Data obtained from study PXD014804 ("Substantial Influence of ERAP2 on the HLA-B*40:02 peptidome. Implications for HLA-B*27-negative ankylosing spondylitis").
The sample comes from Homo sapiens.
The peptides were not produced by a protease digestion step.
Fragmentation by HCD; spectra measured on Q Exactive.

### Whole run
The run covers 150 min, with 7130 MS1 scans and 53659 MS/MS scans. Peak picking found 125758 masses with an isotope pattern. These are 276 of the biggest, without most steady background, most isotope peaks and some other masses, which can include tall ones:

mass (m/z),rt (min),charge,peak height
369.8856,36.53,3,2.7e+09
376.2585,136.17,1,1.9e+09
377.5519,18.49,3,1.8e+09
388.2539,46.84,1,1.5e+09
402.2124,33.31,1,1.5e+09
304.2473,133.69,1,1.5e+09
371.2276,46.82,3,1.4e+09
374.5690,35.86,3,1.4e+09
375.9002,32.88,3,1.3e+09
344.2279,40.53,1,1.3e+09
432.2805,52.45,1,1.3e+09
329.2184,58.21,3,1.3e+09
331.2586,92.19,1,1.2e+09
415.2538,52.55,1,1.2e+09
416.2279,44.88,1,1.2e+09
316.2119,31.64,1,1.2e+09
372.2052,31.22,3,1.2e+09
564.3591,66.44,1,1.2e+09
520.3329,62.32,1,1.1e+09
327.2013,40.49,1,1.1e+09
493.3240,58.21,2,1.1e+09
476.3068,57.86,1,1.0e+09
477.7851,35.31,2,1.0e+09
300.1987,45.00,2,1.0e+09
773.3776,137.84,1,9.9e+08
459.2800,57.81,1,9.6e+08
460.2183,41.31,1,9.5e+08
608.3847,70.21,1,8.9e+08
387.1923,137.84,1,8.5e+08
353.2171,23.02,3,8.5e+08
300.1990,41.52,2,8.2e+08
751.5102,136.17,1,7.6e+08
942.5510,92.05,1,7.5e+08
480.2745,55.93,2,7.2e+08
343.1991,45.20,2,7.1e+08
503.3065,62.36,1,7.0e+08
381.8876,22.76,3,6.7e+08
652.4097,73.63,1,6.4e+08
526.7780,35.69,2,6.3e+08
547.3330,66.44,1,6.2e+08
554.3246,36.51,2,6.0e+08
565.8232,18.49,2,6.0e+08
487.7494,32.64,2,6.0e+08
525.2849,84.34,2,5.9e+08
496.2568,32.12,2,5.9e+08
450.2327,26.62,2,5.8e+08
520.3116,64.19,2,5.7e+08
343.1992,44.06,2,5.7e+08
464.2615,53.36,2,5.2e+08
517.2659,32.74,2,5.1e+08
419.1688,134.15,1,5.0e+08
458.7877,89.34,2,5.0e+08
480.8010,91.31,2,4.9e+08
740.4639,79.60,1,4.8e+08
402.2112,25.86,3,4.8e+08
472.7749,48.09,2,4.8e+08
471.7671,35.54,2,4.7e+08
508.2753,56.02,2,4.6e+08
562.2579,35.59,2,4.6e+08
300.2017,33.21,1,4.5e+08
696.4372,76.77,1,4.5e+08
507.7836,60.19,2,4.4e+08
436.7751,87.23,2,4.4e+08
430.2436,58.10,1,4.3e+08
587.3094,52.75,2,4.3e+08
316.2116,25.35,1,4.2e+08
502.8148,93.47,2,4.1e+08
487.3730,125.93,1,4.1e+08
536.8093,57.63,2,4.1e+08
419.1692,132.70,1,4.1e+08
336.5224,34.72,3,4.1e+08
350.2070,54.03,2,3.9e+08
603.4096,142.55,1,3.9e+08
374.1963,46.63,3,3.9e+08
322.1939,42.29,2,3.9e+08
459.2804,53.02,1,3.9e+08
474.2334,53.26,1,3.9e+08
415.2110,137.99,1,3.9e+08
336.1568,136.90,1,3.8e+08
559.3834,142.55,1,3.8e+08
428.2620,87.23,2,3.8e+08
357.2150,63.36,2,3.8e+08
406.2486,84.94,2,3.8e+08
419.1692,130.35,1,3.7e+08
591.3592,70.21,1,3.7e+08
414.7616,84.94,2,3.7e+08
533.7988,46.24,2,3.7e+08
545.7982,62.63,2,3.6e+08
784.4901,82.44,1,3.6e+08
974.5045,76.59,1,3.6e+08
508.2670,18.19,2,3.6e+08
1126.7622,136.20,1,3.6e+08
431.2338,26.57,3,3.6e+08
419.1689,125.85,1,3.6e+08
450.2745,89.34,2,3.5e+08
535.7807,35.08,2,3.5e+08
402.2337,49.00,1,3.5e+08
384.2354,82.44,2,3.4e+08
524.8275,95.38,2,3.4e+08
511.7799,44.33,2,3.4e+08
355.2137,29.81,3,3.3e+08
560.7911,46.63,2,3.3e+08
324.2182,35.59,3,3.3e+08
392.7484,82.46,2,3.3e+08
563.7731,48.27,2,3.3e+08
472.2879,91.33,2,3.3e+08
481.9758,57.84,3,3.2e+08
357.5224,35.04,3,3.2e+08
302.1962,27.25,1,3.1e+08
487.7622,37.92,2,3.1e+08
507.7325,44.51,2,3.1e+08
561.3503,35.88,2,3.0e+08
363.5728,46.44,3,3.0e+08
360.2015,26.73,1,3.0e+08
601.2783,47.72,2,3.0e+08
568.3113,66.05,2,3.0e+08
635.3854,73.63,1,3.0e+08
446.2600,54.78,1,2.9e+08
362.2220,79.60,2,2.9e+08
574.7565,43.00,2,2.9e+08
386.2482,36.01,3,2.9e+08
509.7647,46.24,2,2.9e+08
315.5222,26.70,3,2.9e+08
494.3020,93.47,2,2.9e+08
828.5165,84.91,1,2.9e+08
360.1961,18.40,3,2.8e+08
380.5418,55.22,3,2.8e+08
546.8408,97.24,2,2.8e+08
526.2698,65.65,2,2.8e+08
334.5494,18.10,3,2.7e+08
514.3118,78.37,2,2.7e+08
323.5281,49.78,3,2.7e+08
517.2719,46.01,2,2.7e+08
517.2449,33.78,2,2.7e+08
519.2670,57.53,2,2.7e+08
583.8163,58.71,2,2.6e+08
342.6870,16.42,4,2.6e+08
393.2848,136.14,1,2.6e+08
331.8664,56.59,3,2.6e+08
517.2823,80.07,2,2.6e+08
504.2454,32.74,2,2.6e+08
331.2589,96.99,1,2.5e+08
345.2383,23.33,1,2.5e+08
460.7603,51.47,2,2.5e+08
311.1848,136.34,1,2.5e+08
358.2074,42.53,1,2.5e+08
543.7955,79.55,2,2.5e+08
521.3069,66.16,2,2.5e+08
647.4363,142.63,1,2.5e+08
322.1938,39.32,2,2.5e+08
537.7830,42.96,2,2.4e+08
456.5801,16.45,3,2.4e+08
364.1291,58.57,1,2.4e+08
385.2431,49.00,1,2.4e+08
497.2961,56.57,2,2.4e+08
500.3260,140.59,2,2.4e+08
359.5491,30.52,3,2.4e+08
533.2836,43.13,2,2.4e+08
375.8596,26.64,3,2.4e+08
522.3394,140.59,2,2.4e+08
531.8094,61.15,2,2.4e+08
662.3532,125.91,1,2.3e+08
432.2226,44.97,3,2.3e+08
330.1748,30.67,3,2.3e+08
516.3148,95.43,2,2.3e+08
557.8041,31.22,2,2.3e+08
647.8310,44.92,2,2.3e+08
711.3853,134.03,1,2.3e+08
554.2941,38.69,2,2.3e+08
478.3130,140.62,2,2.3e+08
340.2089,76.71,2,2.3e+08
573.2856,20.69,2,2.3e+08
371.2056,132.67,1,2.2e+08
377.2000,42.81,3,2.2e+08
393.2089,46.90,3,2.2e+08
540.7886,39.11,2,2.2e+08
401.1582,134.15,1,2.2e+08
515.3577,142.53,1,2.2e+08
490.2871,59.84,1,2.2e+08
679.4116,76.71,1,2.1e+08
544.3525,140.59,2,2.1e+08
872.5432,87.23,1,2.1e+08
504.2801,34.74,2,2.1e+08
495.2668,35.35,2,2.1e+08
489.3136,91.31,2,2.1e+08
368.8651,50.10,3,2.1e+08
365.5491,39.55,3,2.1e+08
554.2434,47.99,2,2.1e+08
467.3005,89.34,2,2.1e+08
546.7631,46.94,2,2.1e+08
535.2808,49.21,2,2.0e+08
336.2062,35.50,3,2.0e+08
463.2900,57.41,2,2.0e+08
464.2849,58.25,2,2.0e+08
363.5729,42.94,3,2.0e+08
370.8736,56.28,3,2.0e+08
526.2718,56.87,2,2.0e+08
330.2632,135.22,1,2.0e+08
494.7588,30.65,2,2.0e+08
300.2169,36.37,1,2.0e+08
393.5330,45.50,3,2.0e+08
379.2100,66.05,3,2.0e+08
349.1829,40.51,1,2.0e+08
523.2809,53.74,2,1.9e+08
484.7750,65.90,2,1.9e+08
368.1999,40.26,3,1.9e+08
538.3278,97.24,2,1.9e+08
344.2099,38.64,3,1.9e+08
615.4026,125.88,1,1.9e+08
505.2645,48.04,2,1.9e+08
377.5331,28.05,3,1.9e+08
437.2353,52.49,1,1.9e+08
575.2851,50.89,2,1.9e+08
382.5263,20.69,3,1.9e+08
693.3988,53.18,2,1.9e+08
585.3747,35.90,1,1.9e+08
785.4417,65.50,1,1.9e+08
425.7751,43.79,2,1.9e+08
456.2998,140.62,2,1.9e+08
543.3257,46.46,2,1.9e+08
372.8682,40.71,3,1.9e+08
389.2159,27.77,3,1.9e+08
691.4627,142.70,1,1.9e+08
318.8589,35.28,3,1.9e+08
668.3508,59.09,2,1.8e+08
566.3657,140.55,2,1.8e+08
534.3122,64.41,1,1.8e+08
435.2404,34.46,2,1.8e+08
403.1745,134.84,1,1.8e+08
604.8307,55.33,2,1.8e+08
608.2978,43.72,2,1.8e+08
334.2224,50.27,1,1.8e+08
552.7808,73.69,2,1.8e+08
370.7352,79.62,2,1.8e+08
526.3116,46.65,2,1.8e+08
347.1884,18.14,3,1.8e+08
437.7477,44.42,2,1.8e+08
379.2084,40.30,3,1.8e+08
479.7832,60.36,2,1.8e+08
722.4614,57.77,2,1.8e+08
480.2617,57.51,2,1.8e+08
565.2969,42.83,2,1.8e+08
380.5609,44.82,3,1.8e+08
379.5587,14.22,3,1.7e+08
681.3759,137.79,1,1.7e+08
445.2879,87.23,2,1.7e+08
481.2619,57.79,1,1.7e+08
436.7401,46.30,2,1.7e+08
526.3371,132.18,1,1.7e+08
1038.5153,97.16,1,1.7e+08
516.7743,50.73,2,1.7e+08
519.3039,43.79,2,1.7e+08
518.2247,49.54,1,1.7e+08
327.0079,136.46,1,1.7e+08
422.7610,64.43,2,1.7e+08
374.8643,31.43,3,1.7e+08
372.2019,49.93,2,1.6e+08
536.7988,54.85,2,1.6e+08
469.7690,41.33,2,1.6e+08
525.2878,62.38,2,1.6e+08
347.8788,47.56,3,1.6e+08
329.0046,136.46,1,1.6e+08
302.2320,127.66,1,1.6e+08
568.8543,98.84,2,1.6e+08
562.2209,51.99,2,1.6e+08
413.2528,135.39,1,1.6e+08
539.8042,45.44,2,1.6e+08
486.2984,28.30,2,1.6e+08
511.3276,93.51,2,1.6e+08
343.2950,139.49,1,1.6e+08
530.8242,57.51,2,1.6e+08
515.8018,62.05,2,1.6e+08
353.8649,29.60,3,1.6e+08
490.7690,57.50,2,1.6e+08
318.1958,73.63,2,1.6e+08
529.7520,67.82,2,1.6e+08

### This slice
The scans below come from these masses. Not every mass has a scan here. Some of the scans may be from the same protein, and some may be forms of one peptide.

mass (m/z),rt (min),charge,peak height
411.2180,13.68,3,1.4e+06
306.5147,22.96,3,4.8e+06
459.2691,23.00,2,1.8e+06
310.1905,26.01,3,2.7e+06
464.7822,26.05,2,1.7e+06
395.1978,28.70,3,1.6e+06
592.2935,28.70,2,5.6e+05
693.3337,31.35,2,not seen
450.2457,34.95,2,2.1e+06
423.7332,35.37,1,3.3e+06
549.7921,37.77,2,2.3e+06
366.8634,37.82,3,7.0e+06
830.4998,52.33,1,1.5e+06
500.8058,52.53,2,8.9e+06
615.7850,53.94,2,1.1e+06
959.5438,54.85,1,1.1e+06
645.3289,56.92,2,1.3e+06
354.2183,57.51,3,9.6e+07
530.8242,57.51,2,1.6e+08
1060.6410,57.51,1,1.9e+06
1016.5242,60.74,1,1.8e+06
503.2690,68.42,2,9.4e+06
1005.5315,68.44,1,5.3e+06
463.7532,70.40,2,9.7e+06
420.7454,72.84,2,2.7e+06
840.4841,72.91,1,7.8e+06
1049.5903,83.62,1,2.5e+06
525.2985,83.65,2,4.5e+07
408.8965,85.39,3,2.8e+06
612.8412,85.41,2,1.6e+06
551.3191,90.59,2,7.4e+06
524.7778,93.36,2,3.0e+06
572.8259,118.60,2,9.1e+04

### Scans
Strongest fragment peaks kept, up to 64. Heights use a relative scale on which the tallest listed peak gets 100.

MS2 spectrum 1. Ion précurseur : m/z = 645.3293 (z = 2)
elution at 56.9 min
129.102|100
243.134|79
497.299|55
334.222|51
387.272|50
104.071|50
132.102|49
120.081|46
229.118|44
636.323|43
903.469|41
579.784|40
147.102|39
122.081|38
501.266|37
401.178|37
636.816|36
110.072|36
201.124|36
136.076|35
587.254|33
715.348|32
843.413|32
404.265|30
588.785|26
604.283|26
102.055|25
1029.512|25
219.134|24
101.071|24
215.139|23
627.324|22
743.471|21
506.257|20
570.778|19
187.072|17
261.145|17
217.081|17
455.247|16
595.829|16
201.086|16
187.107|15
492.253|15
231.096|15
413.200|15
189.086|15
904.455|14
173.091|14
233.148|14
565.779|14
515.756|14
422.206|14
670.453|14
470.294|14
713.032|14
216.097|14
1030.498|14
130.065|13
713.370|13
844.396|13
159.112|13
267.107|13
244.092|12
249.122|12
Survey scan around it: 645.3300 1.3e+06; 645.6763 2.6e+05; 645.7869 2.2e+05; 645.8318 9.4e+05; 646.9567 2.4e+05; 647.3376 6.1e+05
Candidate peptides: {"REDWKQSVEL": "secure"}
From: Kinesin-associated protein 3 (KIFAP3, Q92845)
Peak annotations:
  132.102 y1
  261.145 y2
  401.178 b3
  587.254 b4
  715.348 b5
  843.413 b6
  422.206 b6 2+
  1029.512 b8
  579.784 b9 2+
  243.134 y2-H2O
  413.200 b6-H2O 2+
  506.257 b8-H2O 2+
  570.778 b9-H2O 2+
  636.323 precursor-H2O 2+
  636.816 precursor-NH3 2+
  101.071 imm Q
  102.055 imm E

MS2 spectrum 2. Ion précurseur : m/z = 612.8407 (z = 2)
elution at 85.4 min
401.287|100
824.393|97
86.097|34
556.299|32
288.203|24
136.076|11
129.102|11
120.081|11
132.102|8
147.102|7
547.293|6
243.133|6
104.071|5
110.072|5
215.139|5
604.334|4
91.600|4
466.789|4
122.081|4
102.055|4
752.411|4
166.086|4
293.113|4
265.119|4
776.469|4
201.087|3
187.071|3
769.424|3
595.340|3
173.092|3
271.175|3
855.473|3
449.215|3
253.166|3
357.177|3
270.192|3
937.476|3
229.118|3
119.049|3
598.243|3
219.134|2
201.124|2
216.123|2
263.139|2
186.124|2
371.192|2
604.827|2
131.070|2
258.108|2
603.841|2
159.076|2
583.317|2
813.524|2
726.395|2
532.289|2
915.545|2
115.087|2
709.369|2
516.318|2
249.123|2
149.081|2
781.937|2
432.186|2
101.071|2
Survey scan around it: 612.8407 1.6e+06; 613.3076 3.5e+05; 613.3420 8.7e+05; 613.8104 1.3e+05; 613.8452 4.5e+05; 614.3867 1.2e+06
Candidate peptides: {"YERFLDIRL": "secure"}
From: CTP synthase 1 (CTPS1, P17812)
Peak annotations:
  132.102 y1
  288.203 y2
  401.287 y3
  516.318 y4
  776.469 y6
  466.789 y7 2+
  293.113 b2
  449.215 b3
  709.369 b5
  824.393 b6
  937.476 b7
  547.293 b8 2+
  270.192 y2-H2O
  271.175 y2-NH3
  915.545 y7-NH3
  432.186 b3-NH3
  265.119 a2
  603.841 precursor-H2O 2+
  604.334 precursor-NH3 2+
  201.124 int(LD-CO)
  229.118 int(LD)
  532.289 int(RFLD)
  86.097 imm L/I
  102.055 imm E
  120.081 imm F
  136.076 imm Y

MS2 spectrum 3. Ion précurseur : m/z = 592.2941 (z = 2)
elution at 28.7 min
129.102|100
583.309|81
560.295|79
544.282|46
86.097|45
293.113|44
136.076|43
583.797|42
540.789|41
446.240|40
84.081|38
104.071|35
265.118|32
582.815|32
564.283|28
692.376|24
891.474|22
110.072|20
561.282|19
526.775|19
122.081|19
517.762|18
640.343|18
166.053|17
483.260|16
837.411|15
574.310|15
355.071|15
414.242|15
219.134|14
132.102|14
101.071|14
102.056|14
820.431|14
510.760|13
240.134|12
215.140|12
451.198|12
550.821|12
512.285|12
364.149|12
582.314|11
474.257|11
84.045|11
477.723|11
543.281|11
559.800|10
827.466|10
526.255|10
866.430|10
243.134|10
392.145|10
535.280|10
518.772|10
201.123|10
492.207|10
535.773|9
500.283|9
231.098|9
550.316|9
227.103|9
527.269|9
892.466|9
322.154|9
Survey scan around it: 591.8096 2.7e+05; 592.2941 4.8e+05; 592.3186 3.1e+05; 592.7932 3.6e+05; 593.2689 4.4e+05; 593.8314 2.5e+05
Candidate peptides: {"YEAQKLERM[+15.9949]": "secure"}
From: Cytosolic acyl coenzyme A thioester hydrolase (ACOT7, O00154)
Peak annotations:
  166.053 y1
  322.154 y2
  451.198 y3
  564.283 y4
  692.376 y5
  820.431 y6
  891.474 y7
  446.240 y7 2+
  510.760 y8 2+
  293.113 b2
  364.149 b3
  492.207 b4
  500.283 y4-CH4SO
  414.242 y7-CH4SO 2+
  265.118 a2
  560.295 precursor-CH4SO 2+
  84.045 imm E-H2O
  84.081 imm K-NH3
  86.097 imm L/I
  101.071 imm Q
  102.056 imm E
  136.076 imm Y

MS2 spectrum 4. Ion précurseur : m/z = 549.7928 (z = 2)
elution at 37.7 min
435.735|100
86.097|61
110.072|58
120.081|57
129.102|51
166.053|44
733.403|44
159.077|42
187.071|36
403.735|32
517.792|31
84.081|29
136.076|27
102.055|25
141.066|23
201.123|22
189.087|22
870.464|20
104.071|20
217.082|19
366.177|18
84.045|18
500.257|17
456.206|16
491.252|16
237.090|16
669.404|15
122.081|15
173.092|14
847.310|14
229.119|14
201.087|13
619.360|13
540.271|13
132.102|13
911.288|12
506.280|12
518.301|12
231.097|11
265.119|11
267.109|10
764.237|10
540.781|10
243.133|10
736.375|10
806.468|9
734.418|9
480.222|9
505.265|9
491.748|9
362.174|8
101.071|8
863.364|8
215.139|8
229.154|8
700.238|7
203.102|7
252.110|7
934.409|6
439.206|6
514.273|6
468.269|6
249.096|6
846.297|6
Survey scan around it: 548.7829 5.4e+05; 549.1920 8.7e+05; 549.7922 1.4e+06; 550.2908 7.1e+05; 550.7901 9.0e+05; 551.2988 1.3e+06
Candidate peptides: {"VEHNIRIM[+15.9949]A": "probable", "VEHNMISRL": "outside chance"}
The evidence is split between these peptides.
From: 26S proteasome non-ATPase regulatory subunit 12 (PSMD12, O00232)
Peak annotations, taking the likeliest candidate:
  237.090 y2
  506.280 y4
  619.360 y5
  733.403 y6
  870.464 y7
  435.735 y7 2+
  500.257 y8 2+
  229.119 b2
  366.177 b3
  480.222 b4
  505.265 b8 2+
  173.092 y2-CH4SO
  669.404 y6-CH4SO
  806.468 y7-CH4SO
  403.735 y7-CH4SO 2+
  491.252 y8-H2O 2+
  491.748 y8-NH3 2+
  201.123 a2
  517.792 precursor-CH4SO 2+
  540.781 precursor-H2O 2+
  84.045 imm E-H2O
  86.097 imm L/I
  102.055 imm E
  110.072 imm H

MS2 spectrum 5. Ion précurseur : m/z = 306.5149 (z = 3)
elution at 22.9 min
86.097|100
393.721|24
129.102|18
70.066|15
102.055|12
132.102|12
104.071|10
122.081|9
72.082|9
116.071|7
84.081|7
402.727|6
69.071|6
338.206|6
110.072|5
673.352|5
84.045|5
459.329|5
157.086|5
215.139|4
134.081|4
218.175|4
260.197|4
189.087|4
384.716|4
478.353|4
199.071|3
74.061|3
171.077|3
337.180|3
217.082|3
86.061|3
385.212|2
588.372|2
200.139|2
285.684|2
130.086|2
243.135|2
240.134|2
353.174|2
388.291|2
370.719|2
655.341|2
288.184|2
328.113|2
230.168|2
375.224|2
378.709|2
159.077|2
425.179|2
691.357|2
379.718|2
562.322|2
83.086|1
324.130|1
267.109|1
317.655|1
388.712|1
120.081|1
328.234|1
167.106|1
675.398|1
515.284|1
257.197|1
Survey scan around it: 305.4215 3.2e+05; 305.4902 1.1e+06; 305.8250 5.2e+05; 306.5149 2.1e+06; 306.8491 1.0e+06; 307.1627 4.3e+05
Candidate peptides: {"IESEAKKL": "probable", "LESEKAIK": "outside chance"}
The evidence is split between these peptides.
From: Centrosome-associated protein 350 (CEP350, Q5VT06)
Peak annotations, taking the likeliest candidate:
  132.102 y1
  260.197 y2
  388.291 y3
  459.329 y4
  230.168 y4 2+
  588.372 y5
  675.398 y6
  338.206 y6 2+
  402.727 y7 2+
  243.135 b2
  393.721 b7 2+
  285.684 y5-H2O 2+
  384.716 b7-H2O 2+
  385.212 b7-NH3 2+
  215.139 a2
  189.087 int(ES-CO)
  199.071 int(ES-H2O)
  200.139 int(AK)
  217.082 int(ES)
  257.197 int(KK)
  328.234 int(AKK)
  84.045 imm E-H2O
  84.081 imm K-NH3
  86.097 imm L/I
  102.055 imm E

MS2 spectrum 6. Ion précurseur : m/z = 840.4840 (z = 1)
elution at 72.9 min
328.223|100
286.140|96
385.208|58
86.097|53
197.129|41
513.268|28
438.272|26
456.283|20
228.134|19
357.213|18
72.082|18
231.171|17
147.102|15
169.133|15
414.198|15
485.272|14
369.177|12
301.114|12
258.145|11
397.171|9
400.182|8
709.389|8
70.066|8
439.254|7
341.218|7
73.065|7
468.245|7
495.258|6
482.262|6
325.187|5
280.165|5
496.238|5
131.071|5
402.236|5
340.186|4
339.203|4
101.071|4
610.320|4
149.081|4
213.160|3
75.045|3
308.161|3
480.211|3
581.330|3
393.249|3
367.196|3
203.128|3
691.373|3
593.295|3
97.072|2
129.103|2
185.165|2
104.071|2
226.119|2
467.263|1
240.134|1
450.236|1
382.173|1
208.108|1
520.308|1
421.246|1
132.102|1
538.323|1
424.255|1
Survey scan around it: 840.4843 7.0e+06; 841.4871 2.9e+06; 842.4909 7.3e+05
Candidate peptides: {"GDIVQPVL": "secure"}
From: Cytosolic acyl coenzyme A thioester hydrolase (ACOT7, O00154) (or a close relative)
Peak annotations:
  132.102 y1
  231.171 y2
  328.223 y3
  456.283 y4
  286.140 b3
  385.208 b4
  513.268 b5
  610.320 b6
  709.389 b7
  213.160 y2-H2O
  438.272 y4-H2O
  439.254 y4-NH3
  538.323 y5-NH3
  367.196 b4-H2O
  495.258 b5-H2O
  496.238 b5-NH3
  593.295 b6-NH3
  691.373 b7-H2O
  258.145 a3
  357.213 a4
  485.272 a5
  169.133 int(PV-CO)
  197.129 int(PV)
  226.119 int(QP)
  228.134 int(VQ)
  325.187 int(VQP)
  341.218 int(IVQ)
  424.255 int(VQPV)
  70.066 imm P
  72.082 imm V
  86.097 imm L/I
  101.071 imm Q

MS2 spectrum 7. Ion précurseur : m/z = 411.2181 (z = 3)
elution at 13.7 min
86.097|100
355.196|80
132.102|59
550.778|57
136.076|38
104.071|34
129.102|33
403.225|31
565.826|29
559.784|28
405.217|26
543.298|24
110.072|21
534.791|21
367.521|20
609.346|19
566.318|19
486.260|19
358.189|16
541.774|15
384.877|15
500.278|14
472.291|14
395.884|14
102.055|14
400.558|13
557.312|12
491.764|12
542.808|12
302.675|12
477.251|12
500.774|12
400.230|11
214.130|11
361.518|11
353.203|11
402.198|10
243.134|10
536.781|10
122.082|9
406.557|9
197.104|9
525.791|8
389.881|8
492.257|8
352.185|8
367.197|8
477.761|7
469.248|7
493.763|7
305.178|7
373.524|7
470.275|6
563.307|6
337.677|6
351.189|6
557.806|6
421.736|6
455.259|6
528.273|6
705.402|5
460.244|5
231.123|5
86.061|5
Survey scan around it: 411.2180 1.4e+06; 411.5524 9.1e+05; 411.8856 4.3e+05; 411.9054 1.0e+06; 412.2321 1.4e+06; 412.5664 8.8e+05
Candidate peptides: {"YERKKHEEL": "secure"}
From: Ankyrin repeat domain-containing protein 36C (ANKRD36C, Q5JPF3)
Peak annotations:
  132.102 y1
  470.275 y7 2+
  534.791 y8 2+
  705.402 b5
  353.203 b5 2+
  421.736 b6 2+
  486.260 b7 2+
  550.778 b8 2+
  243.134 y2-H2O
  525.791 y8-H2O 2+
  477.251 b7-H2O 2+
  541.774 b8-H2O 2+
  405.217 precursor-H2O 3+
  86.097 imm L/I
  102.055 imm E
  110.072 imm H
  136.076 imm Y

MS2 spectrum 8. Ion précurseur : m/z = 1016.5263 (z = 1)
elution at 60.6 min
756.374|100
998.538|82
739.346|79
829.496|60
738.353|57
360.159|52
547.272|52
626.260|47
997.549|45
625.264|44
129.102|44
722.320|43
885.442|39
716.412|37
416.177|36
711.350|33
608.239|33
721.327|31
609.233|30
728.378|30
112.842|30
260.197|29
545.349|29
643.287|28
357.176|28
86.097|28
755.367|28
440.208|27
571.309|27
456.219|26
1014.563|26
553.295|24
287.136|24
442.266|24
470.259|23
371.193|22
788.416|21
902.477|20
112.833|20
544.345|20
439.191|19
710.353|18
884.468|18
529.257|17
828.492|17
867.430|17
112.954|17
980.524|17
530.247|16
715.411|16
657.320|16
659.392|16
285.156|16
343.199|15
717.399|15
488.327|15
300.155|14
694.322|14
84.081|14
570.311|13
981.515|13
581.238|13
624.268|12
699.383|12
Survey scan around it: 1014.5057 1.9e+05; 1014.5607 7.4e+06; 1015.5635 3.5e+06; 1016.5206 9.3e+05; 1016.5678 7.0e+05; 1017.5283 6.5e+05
Candidate peptides: {"VEAGITGQEL": "secure"}
From: Alkyldihydroxyacetonephosphate synthase, peroxisomal (AGPS, O00116)
Peak annotations:
  547.272 y5
  788.416 y8
  300.155 b3
  357.176 b4
  470.259 b5
  571.309 b6
  371.193 y3-H2O
  529.257 y5-H2O
  530.247 y5-NH3
  553.295 b6-H2O
  867.430 b9-H2O
  442.266 a5
  287.136 int(TGQ)
  343.199 int(AGIT)
  416.177 int(TGQE)
  86.097 imm L/I

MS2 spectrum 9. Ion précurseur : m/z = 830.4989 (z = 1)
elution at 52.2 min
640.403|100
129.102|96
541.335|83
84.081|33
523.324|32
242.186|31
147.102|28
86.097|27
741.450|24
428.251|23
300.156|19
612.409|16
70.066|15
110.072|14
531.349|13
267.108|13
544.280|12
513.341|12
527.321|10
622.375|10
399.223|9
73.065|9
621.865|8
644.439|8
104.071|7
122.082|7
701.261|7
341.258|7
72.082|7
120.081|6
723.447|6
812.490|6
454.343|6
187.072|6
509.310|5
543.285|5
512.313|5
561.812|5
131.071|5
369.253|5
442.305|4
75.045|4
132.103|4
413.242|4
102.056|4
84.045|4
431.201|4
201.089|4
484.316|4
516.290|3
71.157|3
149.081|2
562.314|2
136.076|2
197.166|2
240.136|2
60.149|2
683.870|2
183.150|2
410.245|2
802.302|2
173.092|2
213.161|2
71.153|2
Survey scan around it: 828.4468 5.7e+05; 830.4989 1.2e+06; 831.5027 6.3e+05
Candidate peptides: {"GELKLVTA": "secure"}
From: Denticleless protein homolog (DTL, Q9NZJ0)
Peak annotations:
  531.349 y5
  644.439 y6
  187.072 b2
  300.156 b3
  428.251 b4
  541.335 b5
  640.403 b6
  741.450 b7
  173.092 y2-H2O
  513.341 y5-H2O
  523.324 b5-H2O
  723.447 b7-H2O
  612.409 a6
  812.490 precursor-H2O
  213.161 int(LV)
  242.186 int(LK)
  341.258 int(KLV)
  442.305 int(KLVT)
  484.316 int(ELKL)
  72.082 imm V
  84.045 imm E-H2O
  84.081 imm K-NH3
  86.097 imm L/I
  102.056 imm E

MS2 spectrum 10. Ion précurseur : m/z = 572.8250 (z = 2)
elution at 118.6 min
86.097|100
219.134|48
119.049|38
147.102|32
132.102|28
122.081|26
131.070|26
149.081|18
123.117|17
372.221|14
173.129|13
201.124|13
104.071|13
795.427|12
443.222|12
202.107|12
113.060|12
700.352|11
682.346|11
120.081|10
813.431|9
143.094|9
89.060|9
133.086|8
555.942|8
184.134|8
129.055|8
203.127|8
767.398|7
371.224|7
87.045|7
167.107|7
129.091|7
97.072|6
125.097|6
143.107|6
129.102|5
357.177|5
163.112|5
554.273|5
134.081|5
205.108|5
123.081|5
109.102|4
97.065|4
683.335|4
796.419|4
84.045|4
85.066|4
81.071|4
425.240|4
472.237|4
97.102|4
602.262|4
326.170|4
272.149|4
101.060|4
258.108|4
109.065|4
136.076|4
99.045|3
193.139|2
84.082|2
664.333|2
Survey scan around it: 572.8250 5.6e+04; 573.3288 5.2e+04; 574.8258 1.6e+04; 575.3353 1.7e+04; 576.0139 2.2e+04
Candidate peptides: {"QEVIETLLSL": "secure"}
From: 26S proteasome non-ATPase regulatory subunit 12 (PSMD12, O00232)
Peak annotations:
  132.102 y1
  219.134 y2
  258.108 b2
  357.177 b3
  700.352 b6
  813.431 b7
  201.124 y2-H2O
  682.346 b6-H2O
  795.427 b7-H2O
  84.045 imm E-H2O
  86.097 imm L/I

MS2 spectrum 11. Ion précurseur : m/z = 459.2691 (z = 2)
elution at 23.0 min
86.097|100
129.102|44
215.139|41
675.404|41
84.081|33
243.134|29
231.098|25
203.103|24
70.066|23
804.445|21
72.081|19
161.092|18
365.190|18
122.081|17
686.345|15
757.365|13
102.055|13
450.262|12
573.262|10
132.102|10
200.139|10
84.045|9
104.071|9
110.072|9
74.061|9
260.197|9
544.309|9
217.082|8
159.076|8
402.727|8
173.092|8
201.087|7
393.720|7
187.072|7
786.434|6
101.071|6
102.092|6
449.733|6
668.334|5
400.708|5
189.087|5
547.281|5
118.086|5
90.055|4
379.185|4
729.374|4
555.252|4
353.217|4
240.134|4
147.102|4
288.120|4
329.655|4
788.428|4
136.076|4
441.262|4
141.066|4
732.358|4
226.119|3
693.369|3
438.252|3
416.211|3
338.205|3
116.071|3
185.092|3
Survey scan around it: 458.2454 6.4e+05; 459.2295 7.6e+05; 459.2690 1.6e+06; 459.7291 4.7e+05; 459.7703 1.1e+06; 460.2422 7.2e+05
Same neutral mass as scan 5, in a different charge state and at about the same time. Recurring here: that scan's b2, b7 2+, y1, y2, y6, y6 2+ and y7 2+.
Candidate peptides: {"IESEAKKL": "favoured"}
From: Centrosome-associated protein 350 (CEP350, Q5VT06), if the peptide is right
Peak annotations:
  132.102 y1
  260.197 y2
  675.404 y6
  338.205 y6 2+
  804.445 y7
  402.727 y7 2+
  243.134 b2
  786.434 b7
  393.720 b7 2+
  215.139 a2
  450.262 precursor-H2O 2+
  288.120 int(SEA)
  416.211 int(SEAK)
  84.045 imm E-H2O
  84.081 imm K-NH3
  86.097 imm L/I
  102.055 imm E

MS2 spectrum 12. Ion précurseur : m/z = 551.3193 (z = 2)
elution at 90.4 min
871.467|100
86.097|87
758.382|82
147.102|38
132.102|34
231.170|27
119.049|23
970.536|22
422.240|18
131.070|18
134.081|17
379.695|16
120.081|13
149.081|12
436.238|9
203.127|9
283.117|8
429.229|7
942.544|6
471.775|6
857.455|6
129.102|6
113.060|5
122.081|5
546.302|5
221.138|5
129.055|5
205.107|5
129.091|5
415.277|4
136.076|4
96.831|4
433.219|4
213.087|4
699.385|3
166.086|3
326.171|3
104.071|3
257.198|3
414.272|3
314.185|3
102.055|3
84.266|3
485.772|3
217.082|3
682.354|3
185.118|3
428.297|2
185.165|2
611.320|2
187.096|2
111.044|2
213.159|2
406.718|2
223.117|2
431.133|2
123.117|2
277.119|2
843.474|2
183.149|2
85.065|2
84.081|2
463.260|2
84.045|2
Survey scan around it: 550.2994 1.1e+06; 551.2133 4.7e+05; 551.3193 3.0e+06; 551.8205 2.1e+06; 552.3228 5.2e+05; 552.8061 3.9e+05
Candidate peptides: {"FERIPDIVL": "secure"}
From: Alkyldihydroxyacetonephosphate synthase, peroxisomal (AGPS, O00116)
Peak annotations:
  132.102 y1
  231.170 y2
  277.119 b2
  433.219 b3
  546.302 b4
  758.382 b6
  379.695 b6 2+
  871.467 b7
  436.238 b7 2+
  970.536 b8
  485.772 b8 2+
  213.159 y2-H2O
  843.474 a7
  942.544 a8
  213.087 int(PD)
  326.171 int(IPD)
  84.045 imm E-H2O
  86.097 imm L/I
  102.055 imm E
  120.081 imm F

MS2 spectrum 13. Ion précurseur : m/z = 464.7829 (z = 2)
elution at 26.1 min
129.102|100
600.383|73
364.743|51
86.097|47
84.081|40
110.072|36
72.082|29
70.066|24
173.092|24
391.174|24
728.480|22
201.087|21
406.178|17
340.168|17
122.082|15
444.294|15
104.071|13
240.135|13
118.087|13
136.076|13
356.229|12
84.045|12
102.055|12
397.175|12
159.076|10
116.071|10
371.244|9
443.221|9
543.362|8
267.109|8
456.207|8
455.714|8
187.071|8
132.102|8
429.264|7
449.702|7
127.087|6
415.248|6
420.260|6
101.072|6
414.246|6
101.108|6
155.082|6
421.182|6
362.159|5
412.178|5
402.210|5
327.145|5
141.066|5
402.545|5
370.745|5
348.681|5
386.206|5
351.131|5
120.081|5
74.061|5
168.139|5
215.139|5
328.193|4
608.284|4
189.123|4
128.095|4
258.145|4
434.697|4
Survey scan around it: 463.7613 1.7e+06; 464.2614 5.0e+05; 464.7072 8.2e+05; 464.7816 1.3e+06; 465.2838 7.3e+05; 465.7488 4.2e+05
Candidate peptides: {"AEKGVARVV": "secure"}
From: ETS-related transcription factor Elf-2 (ELF2, Q15723)
Peak annotations:
  118.087 y1
  444.294 y4
  543.362 y5
  600.383 y6
  728.480 y7
  364.743 y7 2+
  429.264 y8 2+
  201.087 b2
  386.206 b4
  356.229 y3-NH3
  420.260 y8-H2O 2+
  173.092 a2
  72.082 imm V
  84.045 imm E-H2O
  84.081 imm K-NH3
  101.108 imm K
  102.055 imm E

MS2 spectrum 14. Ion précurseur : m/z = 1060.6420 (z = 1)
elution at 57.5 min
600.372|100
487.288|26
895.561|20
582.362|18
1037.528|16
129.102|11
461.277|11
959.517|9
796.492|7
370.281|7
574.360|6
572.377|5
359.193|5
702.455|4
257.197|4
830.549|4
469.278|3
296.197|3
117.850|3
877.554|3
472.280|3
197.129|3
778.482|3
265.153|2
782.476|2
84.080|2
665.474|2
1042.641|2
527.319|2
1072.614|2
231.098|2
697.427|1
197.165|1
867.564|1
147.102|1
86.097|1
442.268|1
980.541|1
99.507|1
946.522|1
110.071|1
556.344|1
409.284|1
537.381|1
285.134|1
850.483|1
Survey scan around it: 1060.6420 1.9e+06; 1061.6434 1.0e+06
Candidate peptides: {"TEKKIPVVF": "secure"}
From: S-formylglutathione hydrolase (ESD, P10768)
Peak annotations:
  265.153 y2
  461.277 y4
  574.360 y5
  702.455 y6
  830.549 y7
  231.098 b2
  359.193 b3
  487.288 b4
  600.372 b5
  697.427 b6
  796.492 b7
  895.561 b8
  469.278 b4-H2O
  582.362 b5-H2O
  778.482 b7-H2O
  877.554 b8-H2O
  572.377 a5
  867.564 a8
  197.129 int(PV)
  257.197 int(KK)
  296.197 int(PVV)
  370.281 int(KKI)
  409.284 int(IPVV)
  84.080 imm K-NH3
  86.097 imm L/I

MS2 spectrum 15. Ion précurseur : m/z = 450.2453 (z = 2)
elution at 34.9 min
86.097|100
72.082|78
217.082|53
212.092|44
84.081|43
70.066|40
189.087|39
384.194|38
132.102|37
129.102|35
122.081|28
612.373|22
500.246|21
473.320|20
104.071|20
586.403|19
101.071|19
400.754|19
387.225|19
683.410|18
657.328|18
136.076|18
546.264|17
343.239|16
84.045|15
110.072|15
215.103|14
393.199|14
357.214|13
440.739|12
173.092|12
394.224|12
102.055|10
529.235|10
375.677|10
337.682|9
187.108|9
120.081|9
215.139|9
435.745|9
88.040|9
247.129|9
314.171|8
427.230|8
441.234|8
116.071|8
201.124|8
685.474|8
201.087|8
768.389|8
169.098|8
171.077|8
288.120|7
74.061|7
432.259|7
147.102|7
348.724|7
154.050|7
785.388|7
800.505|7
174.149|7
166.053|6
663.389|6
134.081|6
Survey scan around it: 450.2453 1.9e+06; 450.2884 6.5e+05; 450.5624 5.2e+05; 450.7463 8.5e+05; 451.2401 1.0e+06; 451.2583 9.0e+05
Candidate peptides: {"SEAPKPASL": "secure"}
From: Zinc finger protein 692 (ZNF692, Q9BU19)
Peak annotations:
  132.102 y1
  387.225 y4
  612.373 y6
  683.410 y7
  217.082 b2
  288.120 b3
  768.389 b8
  201.124 y2-H2O
  189.087 a2
  70.066 imm P
  84.045 imm E-H2O
  84.081 imm K-NH3
  86.097 imm L/I
  102.055 imm E

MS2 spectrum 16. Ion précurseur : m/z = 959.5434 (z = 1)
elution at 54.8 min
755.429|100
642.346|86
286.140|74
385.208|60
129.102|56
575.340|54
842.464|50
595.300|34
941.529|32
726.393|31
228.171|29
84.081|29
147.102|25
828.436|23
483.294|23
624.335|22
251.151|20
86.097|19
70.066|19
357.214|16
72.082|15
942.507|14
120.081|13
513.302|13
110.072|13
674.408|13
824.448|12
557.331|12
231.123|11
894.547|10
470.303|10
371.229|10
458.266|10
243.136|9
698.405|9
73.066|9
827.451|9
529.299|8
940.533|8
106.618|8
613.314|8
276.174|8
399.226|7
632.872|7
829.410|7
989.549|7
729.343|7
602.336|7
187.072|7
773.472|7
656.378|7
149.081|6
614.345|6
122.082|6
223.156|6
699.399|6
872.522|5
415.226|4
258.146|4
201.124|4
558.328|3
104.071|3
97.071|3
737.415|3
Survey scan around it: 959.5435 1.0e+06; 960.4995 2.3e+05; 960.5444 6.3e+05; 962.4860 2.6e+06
Candidate peptides: {"GEVVKELSV": "secure"}
From: LIM domain and actin-binding protein 1 (LIMA1, Q9UHB6)
Peak annotations:
  575.340 y5
  674.408 y6
  773.472 y7
  187.072 b2
  286.140 b3
  385.208 b4
  513.302 b5
  642.346 b6
  755.429 b7
  842.464 b8
  557.331 y5-H2O
  624.335 b6-H2O
  737.415 b7-H2O
  824.448 b8-H2O
  258.146 a3
  357.214 a4
  941.529 precursor-H2O
  942.507 precursor-NH3
  201.124 int(LS)
  228.171 int(VK)
  243.136 int(EL)
  371.229 int(KEL)
  72.082 imm V
  84.081 imm K-NH3
  86.097 imm L/I

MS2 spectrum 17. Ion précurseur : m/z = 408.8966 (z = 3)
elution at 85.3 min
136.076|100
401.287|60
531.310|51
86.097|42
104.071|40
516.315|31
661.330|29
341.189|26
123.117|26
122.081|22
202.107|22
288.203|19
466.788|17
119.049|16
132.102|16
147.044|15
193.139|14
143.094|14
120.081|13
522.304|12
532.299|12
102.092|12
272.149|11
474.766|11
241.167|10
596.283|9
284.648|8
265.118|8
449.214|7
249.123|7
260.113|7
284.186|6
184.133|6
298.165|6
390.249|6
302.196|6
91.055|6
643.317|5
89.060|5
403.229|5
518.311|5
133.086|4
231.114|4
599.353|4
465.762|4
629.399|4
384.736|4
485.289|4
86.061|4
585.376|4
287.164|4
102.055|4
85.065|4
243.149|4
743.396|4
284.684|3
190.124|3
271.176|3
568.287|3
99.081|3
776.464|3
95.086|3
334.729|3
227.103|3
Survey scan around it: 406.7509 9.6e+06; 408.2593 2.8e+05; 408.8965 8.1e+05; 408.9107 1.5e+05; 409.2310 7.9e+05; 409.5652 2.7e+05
The same neutral mass as scan 2, at another charge and at about the same time. Shared peaks include that scan's b3, y1, y2, y3, y4, y6 and y7 2+.
Candidate peptides: {"YERFLDIRL": "secure"}
From: CTP synthase 1 (CTPS1, P17812)
Peak annotations:
  132.102 y1
  288.203 y2
  401.287 y3
  516.315 y4
  629.399 y5
  776.464 y6
  466.788 y7 2+
  531.310 y8 2+
  449.214 b3
  596.283 b4
  271.176 y2-NH3
  522.304 y8-H2O 2+
  265.118 a2
  568.287 a4
  86.097 imm L/I
  102.055 imm E
  120.081 imm F
  136.076 imm Y

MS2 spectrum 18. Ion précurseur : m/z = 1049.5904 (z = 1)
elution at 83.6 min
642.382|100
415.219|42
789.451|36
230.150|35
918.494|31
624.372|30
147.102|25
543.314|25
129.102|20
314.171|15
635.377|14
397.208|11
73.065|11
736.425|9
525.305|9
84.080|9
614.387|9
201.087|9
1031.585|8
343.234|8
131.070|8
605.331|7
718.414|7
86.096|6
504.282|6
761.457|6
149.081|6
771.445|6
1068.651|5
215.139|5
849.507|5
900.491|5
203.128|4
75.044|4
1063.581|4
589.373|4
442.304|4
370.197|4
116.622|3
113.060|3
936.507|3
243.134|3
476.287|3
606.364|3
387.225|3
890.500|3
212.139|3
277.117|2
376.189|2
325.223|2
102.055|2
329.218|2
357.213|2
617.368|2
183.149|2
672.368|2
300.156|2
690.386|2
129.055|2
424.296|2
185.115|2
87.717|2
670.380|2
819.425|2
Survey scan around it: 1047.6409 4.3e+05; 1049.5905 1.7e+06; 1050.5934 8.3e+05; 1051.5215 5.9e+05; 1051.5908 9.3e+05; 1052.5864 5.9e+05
Candidate peptides: {"AELTKVFEI": "secure"}
From: Glia maturation factor beta (GMFB, P60983) (or a close relative)
Peak annotations:
  635.377 y5
  736.425 y6
  849.507 y7
  201.087 b2
  314.171 b3
  415.219 b4
  543.314 b5
  642.382 b6
  789.451 b7
  918.494 b8
  243.134 y2-H2O
  617.368 y5-H2O
  718.414 y6-H2O
  397.208 b4-H2O
  525.305 b5-H2O
  624.372 b6-H2O
  771.445 b7-H2O
  900.491 b8-H2O
  387.225 a4
  614.387 a6
  761.457 a7
  890.500 a8
  1031.585 precursor-H2O
  212.139 int(TK-H2O)
  215.139 int(LT)
  230.150 int(TK)
  277.117 int(FE)
  325.223 int(LTK-H2O)
  329.218 int(TKV)
  343.234 int(LTK)
  376.189 int(VFE)
  442.304 int(LTKV)
  476.287 int(TKVF)
  504.282 int(KVFE)
  84.080 imm K-NH3
  86.096 imm L/I
  102.055 imm E

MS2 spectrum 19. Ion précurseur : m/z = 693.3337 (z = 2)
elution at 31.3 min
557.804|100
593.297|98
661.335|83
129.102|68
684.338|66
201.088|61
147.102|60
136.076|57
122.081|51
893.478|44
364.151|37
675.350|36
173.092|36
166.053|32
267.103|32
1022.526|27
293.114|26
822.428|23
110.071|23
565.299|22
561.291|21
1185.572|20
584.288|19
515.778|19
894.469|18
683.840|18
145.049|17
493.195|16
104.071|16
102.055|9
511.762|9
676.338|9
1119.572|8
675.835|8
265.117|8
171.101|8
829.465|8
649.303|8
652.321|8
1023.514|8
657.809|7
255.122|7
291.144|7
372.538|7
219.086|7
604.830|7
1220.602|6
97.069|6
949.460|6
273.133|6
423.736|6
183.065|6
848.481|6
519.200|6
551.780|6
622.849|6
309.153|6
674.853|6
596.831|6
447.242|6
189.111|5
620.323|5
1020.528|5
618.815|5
Candidate peptides: {"AEYEAEKKGLTM[+15.9949]": "secure"}
From: Transcriptional regulator ATRX (ATRX, P46100)
Peak annotations:
  166.053 y1
  267.103 y2
  565.299 y5
  822.428 y7
  893.478 y8
  447.242 y8 2+
  1022.526 y9
  511.762 y9 2+
  1185.572 y10
  593.297 y10 2+
  657.809 y11 2+
  201.088 b2
  364.151 b3
  493.195 b4
  949.460 b8
  1119.572 b10
  1220.602 b11
  584.288 y10-H2O 2+
  649.303 y11-NH3 2+
  551.780 b10-NH3 2+
  173.092 a2
  661.335 precursor-CH4SO 2+
  684.338 precursor-H2O 2+
  265.117 int(EY-CO)
  293.114 int(EY)
  102.055 imm E
  136.076 imm Y

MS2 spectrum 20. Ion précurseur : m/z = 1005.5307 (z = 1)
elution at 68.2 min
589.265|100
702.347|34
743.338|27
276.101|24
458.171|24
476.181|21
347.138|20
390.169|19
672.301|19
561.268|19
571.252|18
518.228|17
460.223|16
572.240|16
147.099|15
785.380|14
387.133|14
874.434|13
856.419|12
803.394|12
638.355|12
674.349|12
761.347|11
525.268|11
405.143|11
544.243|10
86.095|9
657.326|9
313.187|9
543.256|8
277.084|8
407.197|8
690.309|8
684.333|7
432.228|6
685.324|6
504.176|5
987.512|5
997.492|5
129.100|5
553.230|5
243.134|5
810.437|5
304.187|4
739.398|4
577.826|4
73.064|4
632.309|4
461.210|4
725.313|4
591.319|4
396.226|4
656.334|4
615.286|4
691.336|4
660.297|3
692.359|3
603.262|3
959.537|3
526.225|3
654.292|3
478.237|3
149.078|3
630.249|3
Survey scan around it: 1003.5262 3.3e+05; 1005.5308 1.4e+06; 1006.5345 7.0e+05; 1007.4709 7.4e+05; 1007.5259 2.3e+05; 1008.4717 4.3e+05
Candidate peptides: {"IEM[+15.9949]QAITAL": "secure"}
From: GTP-binding protein 4 (GTPBP4, Q9BZE4)
Peak annotations:
  304.187 y3
  243.134 b2
  390.169 b3
  518.228 b4
  589.265 b5
  702.347 b6
  803.394 b7
  874.434 b8
  525.268 b5-CH4SO
  571.252 b5-H2O
  572.240 b5-NH3
  638.355 b6-CH4SO
  684.333 b6-H2O
  685.324 b6-NH3
  739.398 b7-CH4SO
  785.380 b7-H2O
  810.437 b8-CH4SO
  856.419 b8-H2O
  561.268 a5
  674.349 a6
  987.512 precursor-H2O
  276.101 int(M[+15.9949]Q)
  277.084 int(EM[+15.9949])
  313.187 int(QAI)
  347.138 int(M[+15.9949]QA)
  387.133 int(EM[+15.9949]Q-H2O)
  405.143 int(EM[+15.9949]Q)
  460.223 int(M[+15.9949]QAI)
  476.181 int(EM[+15.9949]QA)
  86.095 imm L/I

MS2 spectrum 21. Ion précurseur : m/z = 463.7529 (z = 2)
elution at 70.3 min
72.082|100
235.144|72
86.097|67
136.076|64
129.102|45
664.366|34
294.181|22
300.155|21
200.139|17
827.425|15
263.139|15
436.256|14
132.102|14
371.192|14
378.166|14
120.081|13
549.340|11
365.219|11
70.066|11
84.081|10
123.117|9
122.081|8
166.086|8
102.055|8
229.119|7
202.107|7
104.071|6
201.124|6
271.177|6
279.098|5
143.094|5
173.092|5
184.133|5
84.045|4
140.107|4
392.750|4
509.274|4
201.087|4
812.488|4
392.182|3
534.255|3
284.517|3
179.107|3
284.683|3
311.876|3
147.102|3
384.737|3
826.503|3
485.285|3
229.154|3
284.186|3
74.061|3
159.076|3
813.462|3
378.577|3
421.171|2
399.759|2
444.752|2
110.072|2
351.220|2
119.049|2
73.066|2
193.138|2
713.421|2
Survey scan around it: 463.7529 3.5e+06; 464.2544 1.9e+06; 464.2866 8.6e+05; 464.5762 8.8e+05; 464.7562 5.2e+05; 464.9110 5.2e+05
Candidate peptides: {"VYDIAAKF": "secure"}
From: Alkyldihydroxyacetonephosphate synthase, peroxisomal (AGPS, O00116)
Peak annotations:
  166.086 y1
  294.181 y2
  365.219 y3
  436.256 y4
  549.340 y5
  664.366 y6
  827.425 y7
  263.139 b2
  378.166 b3
  235.144 a2
  200.139 int(AK)
  201.124 int(DI-CO)
  229.119 int(DI)
  271.177 int(AAK)
  279.098 int(YD)
  300.155 int(DIA)
  371.192 int(DIAA)
  392.182 int(YDI)
  72.082 imm V
  84.081 imm K-NH3
  86.097 imm L/I
  120.081 imm F
  136.076 imm Y

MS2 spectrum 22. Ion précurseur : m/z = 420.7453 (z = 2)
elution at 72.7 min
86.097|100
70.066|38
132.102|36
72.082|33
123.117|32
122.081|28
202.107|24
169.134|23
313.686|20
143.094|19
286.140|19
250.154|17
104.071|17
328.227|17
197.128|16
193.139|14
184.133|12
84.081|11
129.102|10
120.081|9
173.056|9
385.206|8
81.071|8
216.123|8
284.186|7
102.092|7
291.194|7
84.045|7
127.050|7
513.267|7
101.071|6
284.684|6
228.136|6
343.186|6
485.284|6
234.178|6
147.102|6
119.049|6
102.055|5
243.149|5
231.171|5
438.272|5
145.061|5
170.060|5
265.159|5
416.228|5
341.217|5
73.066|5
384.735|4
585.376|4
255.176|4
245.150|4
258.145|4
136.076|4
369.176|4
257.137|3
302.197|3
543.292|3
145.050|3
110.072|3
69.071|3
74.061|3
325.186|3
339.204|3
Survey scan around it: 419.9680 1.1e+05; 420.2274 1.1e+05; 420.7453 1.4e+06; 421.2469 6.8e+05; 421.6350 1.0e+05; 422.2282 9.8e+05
The same neutral mass as scan 6, in a different charge state and at about the same time. The peaks in common include that scan's b3, b4, b5, y1, y2 and y3.
Candidate peptides: {"GDIVQPVL": "secure"}
From: Cytosolic acyl coenzyme A thioester hydrolase (ACOT7, O00154) (or a close relative)
Peak annotations:
  132.102 y1
  231.171 y2
  328.227 y3
  173.056 b2
  286.140 b3
  385.206 b4
  513.267 b5
  438.272 y4-H2O
  145.061 a2
  258.145 a3
  325.186 int(VQP)
  341.217 int(IVQ)
  70.066 imm P
  72.082 imm V
  84.045 imm Q-NH3
  86.097 imm L/I
  101.071 imm Q

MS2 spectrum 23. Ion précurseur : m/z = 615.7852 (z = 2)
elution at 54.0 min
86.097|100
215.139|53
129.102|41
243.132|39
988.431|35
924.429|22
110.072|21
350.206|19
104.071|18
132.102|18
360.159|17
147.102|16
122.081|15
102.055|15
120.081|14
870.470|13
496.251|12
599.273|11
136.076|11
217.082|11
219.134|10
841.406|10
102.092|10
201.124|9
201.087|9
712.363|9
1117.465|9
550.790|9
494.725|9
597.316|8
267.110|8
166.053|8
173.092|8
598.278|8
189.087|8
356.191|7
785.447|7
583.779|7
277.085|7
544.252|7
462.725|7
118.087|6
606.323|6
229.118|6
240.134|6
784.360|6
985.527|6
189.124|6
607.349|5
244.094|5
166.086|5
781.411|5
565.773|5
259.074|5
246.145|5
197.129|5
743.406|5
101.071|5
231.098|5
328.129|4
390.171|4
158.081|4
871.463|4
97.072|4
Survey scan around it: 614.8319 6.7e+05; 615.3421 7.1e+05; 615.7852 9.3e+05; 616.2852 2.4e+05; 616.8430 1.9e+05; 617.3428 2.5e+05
Candidate peptides: {"LEM[+15.9949]ELNEHSL": "secure"}
From: Prefoldin subunit 2 (PFDN2, Q9UHV9)
Peak annotations:
  132.102 y1
  219.134 y2
  356.191 y3
  599.273 y5
  712.363 y6
  841.406 y7
  988.431 y8
  494.725 y8 2+
  1117.465 y9
  243.132 b2
  390.171 b3
  201.124 y2-H2O
  462.725 y8-CH4SO 2+
  215.139 a2
  244.094 int(NE)
  259.074 int(EM[+15.9949]-H2O)
  267.110 int(EH)
  277.085 int(EM[+15.9949])
  86.097 imm L/I
  102.055 imm E
  110.072 imm H

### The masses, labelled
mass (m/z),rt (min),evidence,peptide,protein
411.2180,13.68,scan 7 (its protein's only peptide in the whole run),YERKKHEEL,ANKRD36C (rests on one peptide)
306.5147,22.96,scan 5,IESEAKKL,CEP350
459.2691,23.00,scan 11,IESEAKKL (uncertain),"CEP350, if the peptide is right"
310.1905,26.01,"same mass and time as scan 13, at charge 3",AEKGVARVV,ELF2
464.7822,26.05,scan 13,AEKGVARVV,ELF2
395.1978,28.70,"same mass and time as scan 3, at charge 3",YEAQKLERM[+15.9949],ACOT7
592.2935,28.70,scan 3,YEAQKLERM[+15.9949],ACOT7
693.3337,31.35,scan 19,AEYEAEKKGLTM[+15.9949],ATRX
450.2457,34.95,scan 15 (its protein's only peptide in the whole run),SEAPKPASL,ZNF692 (rests on one peptide)
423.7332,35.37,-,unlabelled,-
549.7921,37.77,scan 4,VEHNIRIM[+15.9949]A,PSMD12
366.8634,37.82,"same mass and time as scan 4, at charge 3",VEHNIRIM[+15.9949]A,PSMD12
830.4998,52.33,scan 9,GELKLVTA,DTL
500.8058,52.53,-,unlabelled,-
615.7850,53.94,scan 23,LEM[+15.9949]ELNEHSL,PFDN2
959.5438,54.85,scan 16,GEVVKELSV,LIMA1
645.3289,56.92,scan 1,REDWKQSVEL,KIFAP3
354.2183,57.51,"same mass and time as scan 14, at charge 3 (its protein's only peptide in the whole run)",TEKKIPVVF,ESD (rests on one peptide)
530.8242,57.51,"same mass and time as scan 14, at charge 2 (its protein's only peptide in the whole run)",TEKKIPVVF,ESD (rests on one peptide)
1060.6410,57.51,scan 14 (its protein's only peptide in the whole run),TEKKIPVVF,ESD (rests on one peptide)
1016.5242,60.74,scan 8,VEAGITGQEL,AGPS
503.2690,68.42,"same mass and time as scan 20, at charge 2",IEM[+15.9949]QAITAL,GTPBP4
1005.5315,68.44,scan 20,IEM[+15.9949]QAITAL,GTPBP4
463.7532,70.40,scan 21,VYDIAAKF,AGPS
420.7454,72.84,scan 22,GDIVQPVL,ACOT7 (or a close relative)
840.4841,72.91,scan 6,GDIVQPVL,ACOT7 (or a close relative)
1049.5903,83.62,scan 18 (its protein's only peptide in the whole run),AELTKVFEI,GMFB (or a close relative) (rests on one peptide)
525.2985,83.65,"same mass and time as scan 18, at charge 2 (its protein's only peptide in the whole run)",AELTKVFEI,GMFB (or a close relative) (rests on one peptide)
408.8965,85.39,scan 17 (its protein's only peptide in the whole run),YERFLDIRL,CTPS1 (rests on one peptide)
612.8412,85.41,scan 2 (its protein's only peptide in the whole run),YERFLDIRL,CTPS1 (rests on one peptide)
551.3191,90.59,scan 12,FERIPDIVL,AGPS
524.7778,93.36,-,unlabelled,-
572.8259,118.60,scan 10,QEVIETLLSL,PSMD12

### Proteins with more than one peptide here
- Scans 3, 6 and 22: 2 peptides of Cytosolic acyl coenzyme A thioester hydrolase (ACOT7, O00154). These scans cover residues 194-202 and 209-216 of its 380 residues. 1 of the peptides could also come from a close relative.
- Scans 4 and 10: 2 peptides of 26S proteasome non-ATPase regulatory subunit 12 (PSMD12, O00232). These scans cover residues 41-50 and 359-367 of its 456 residues.
- Scans 8, 12 and 21: 3 peptides of Alkyldihydroxyacetonephosphate synthase, peroxisomal (AGPS, O00116). These scans cover residues 202-210, 278-287 and 484-491 of its 658 residues.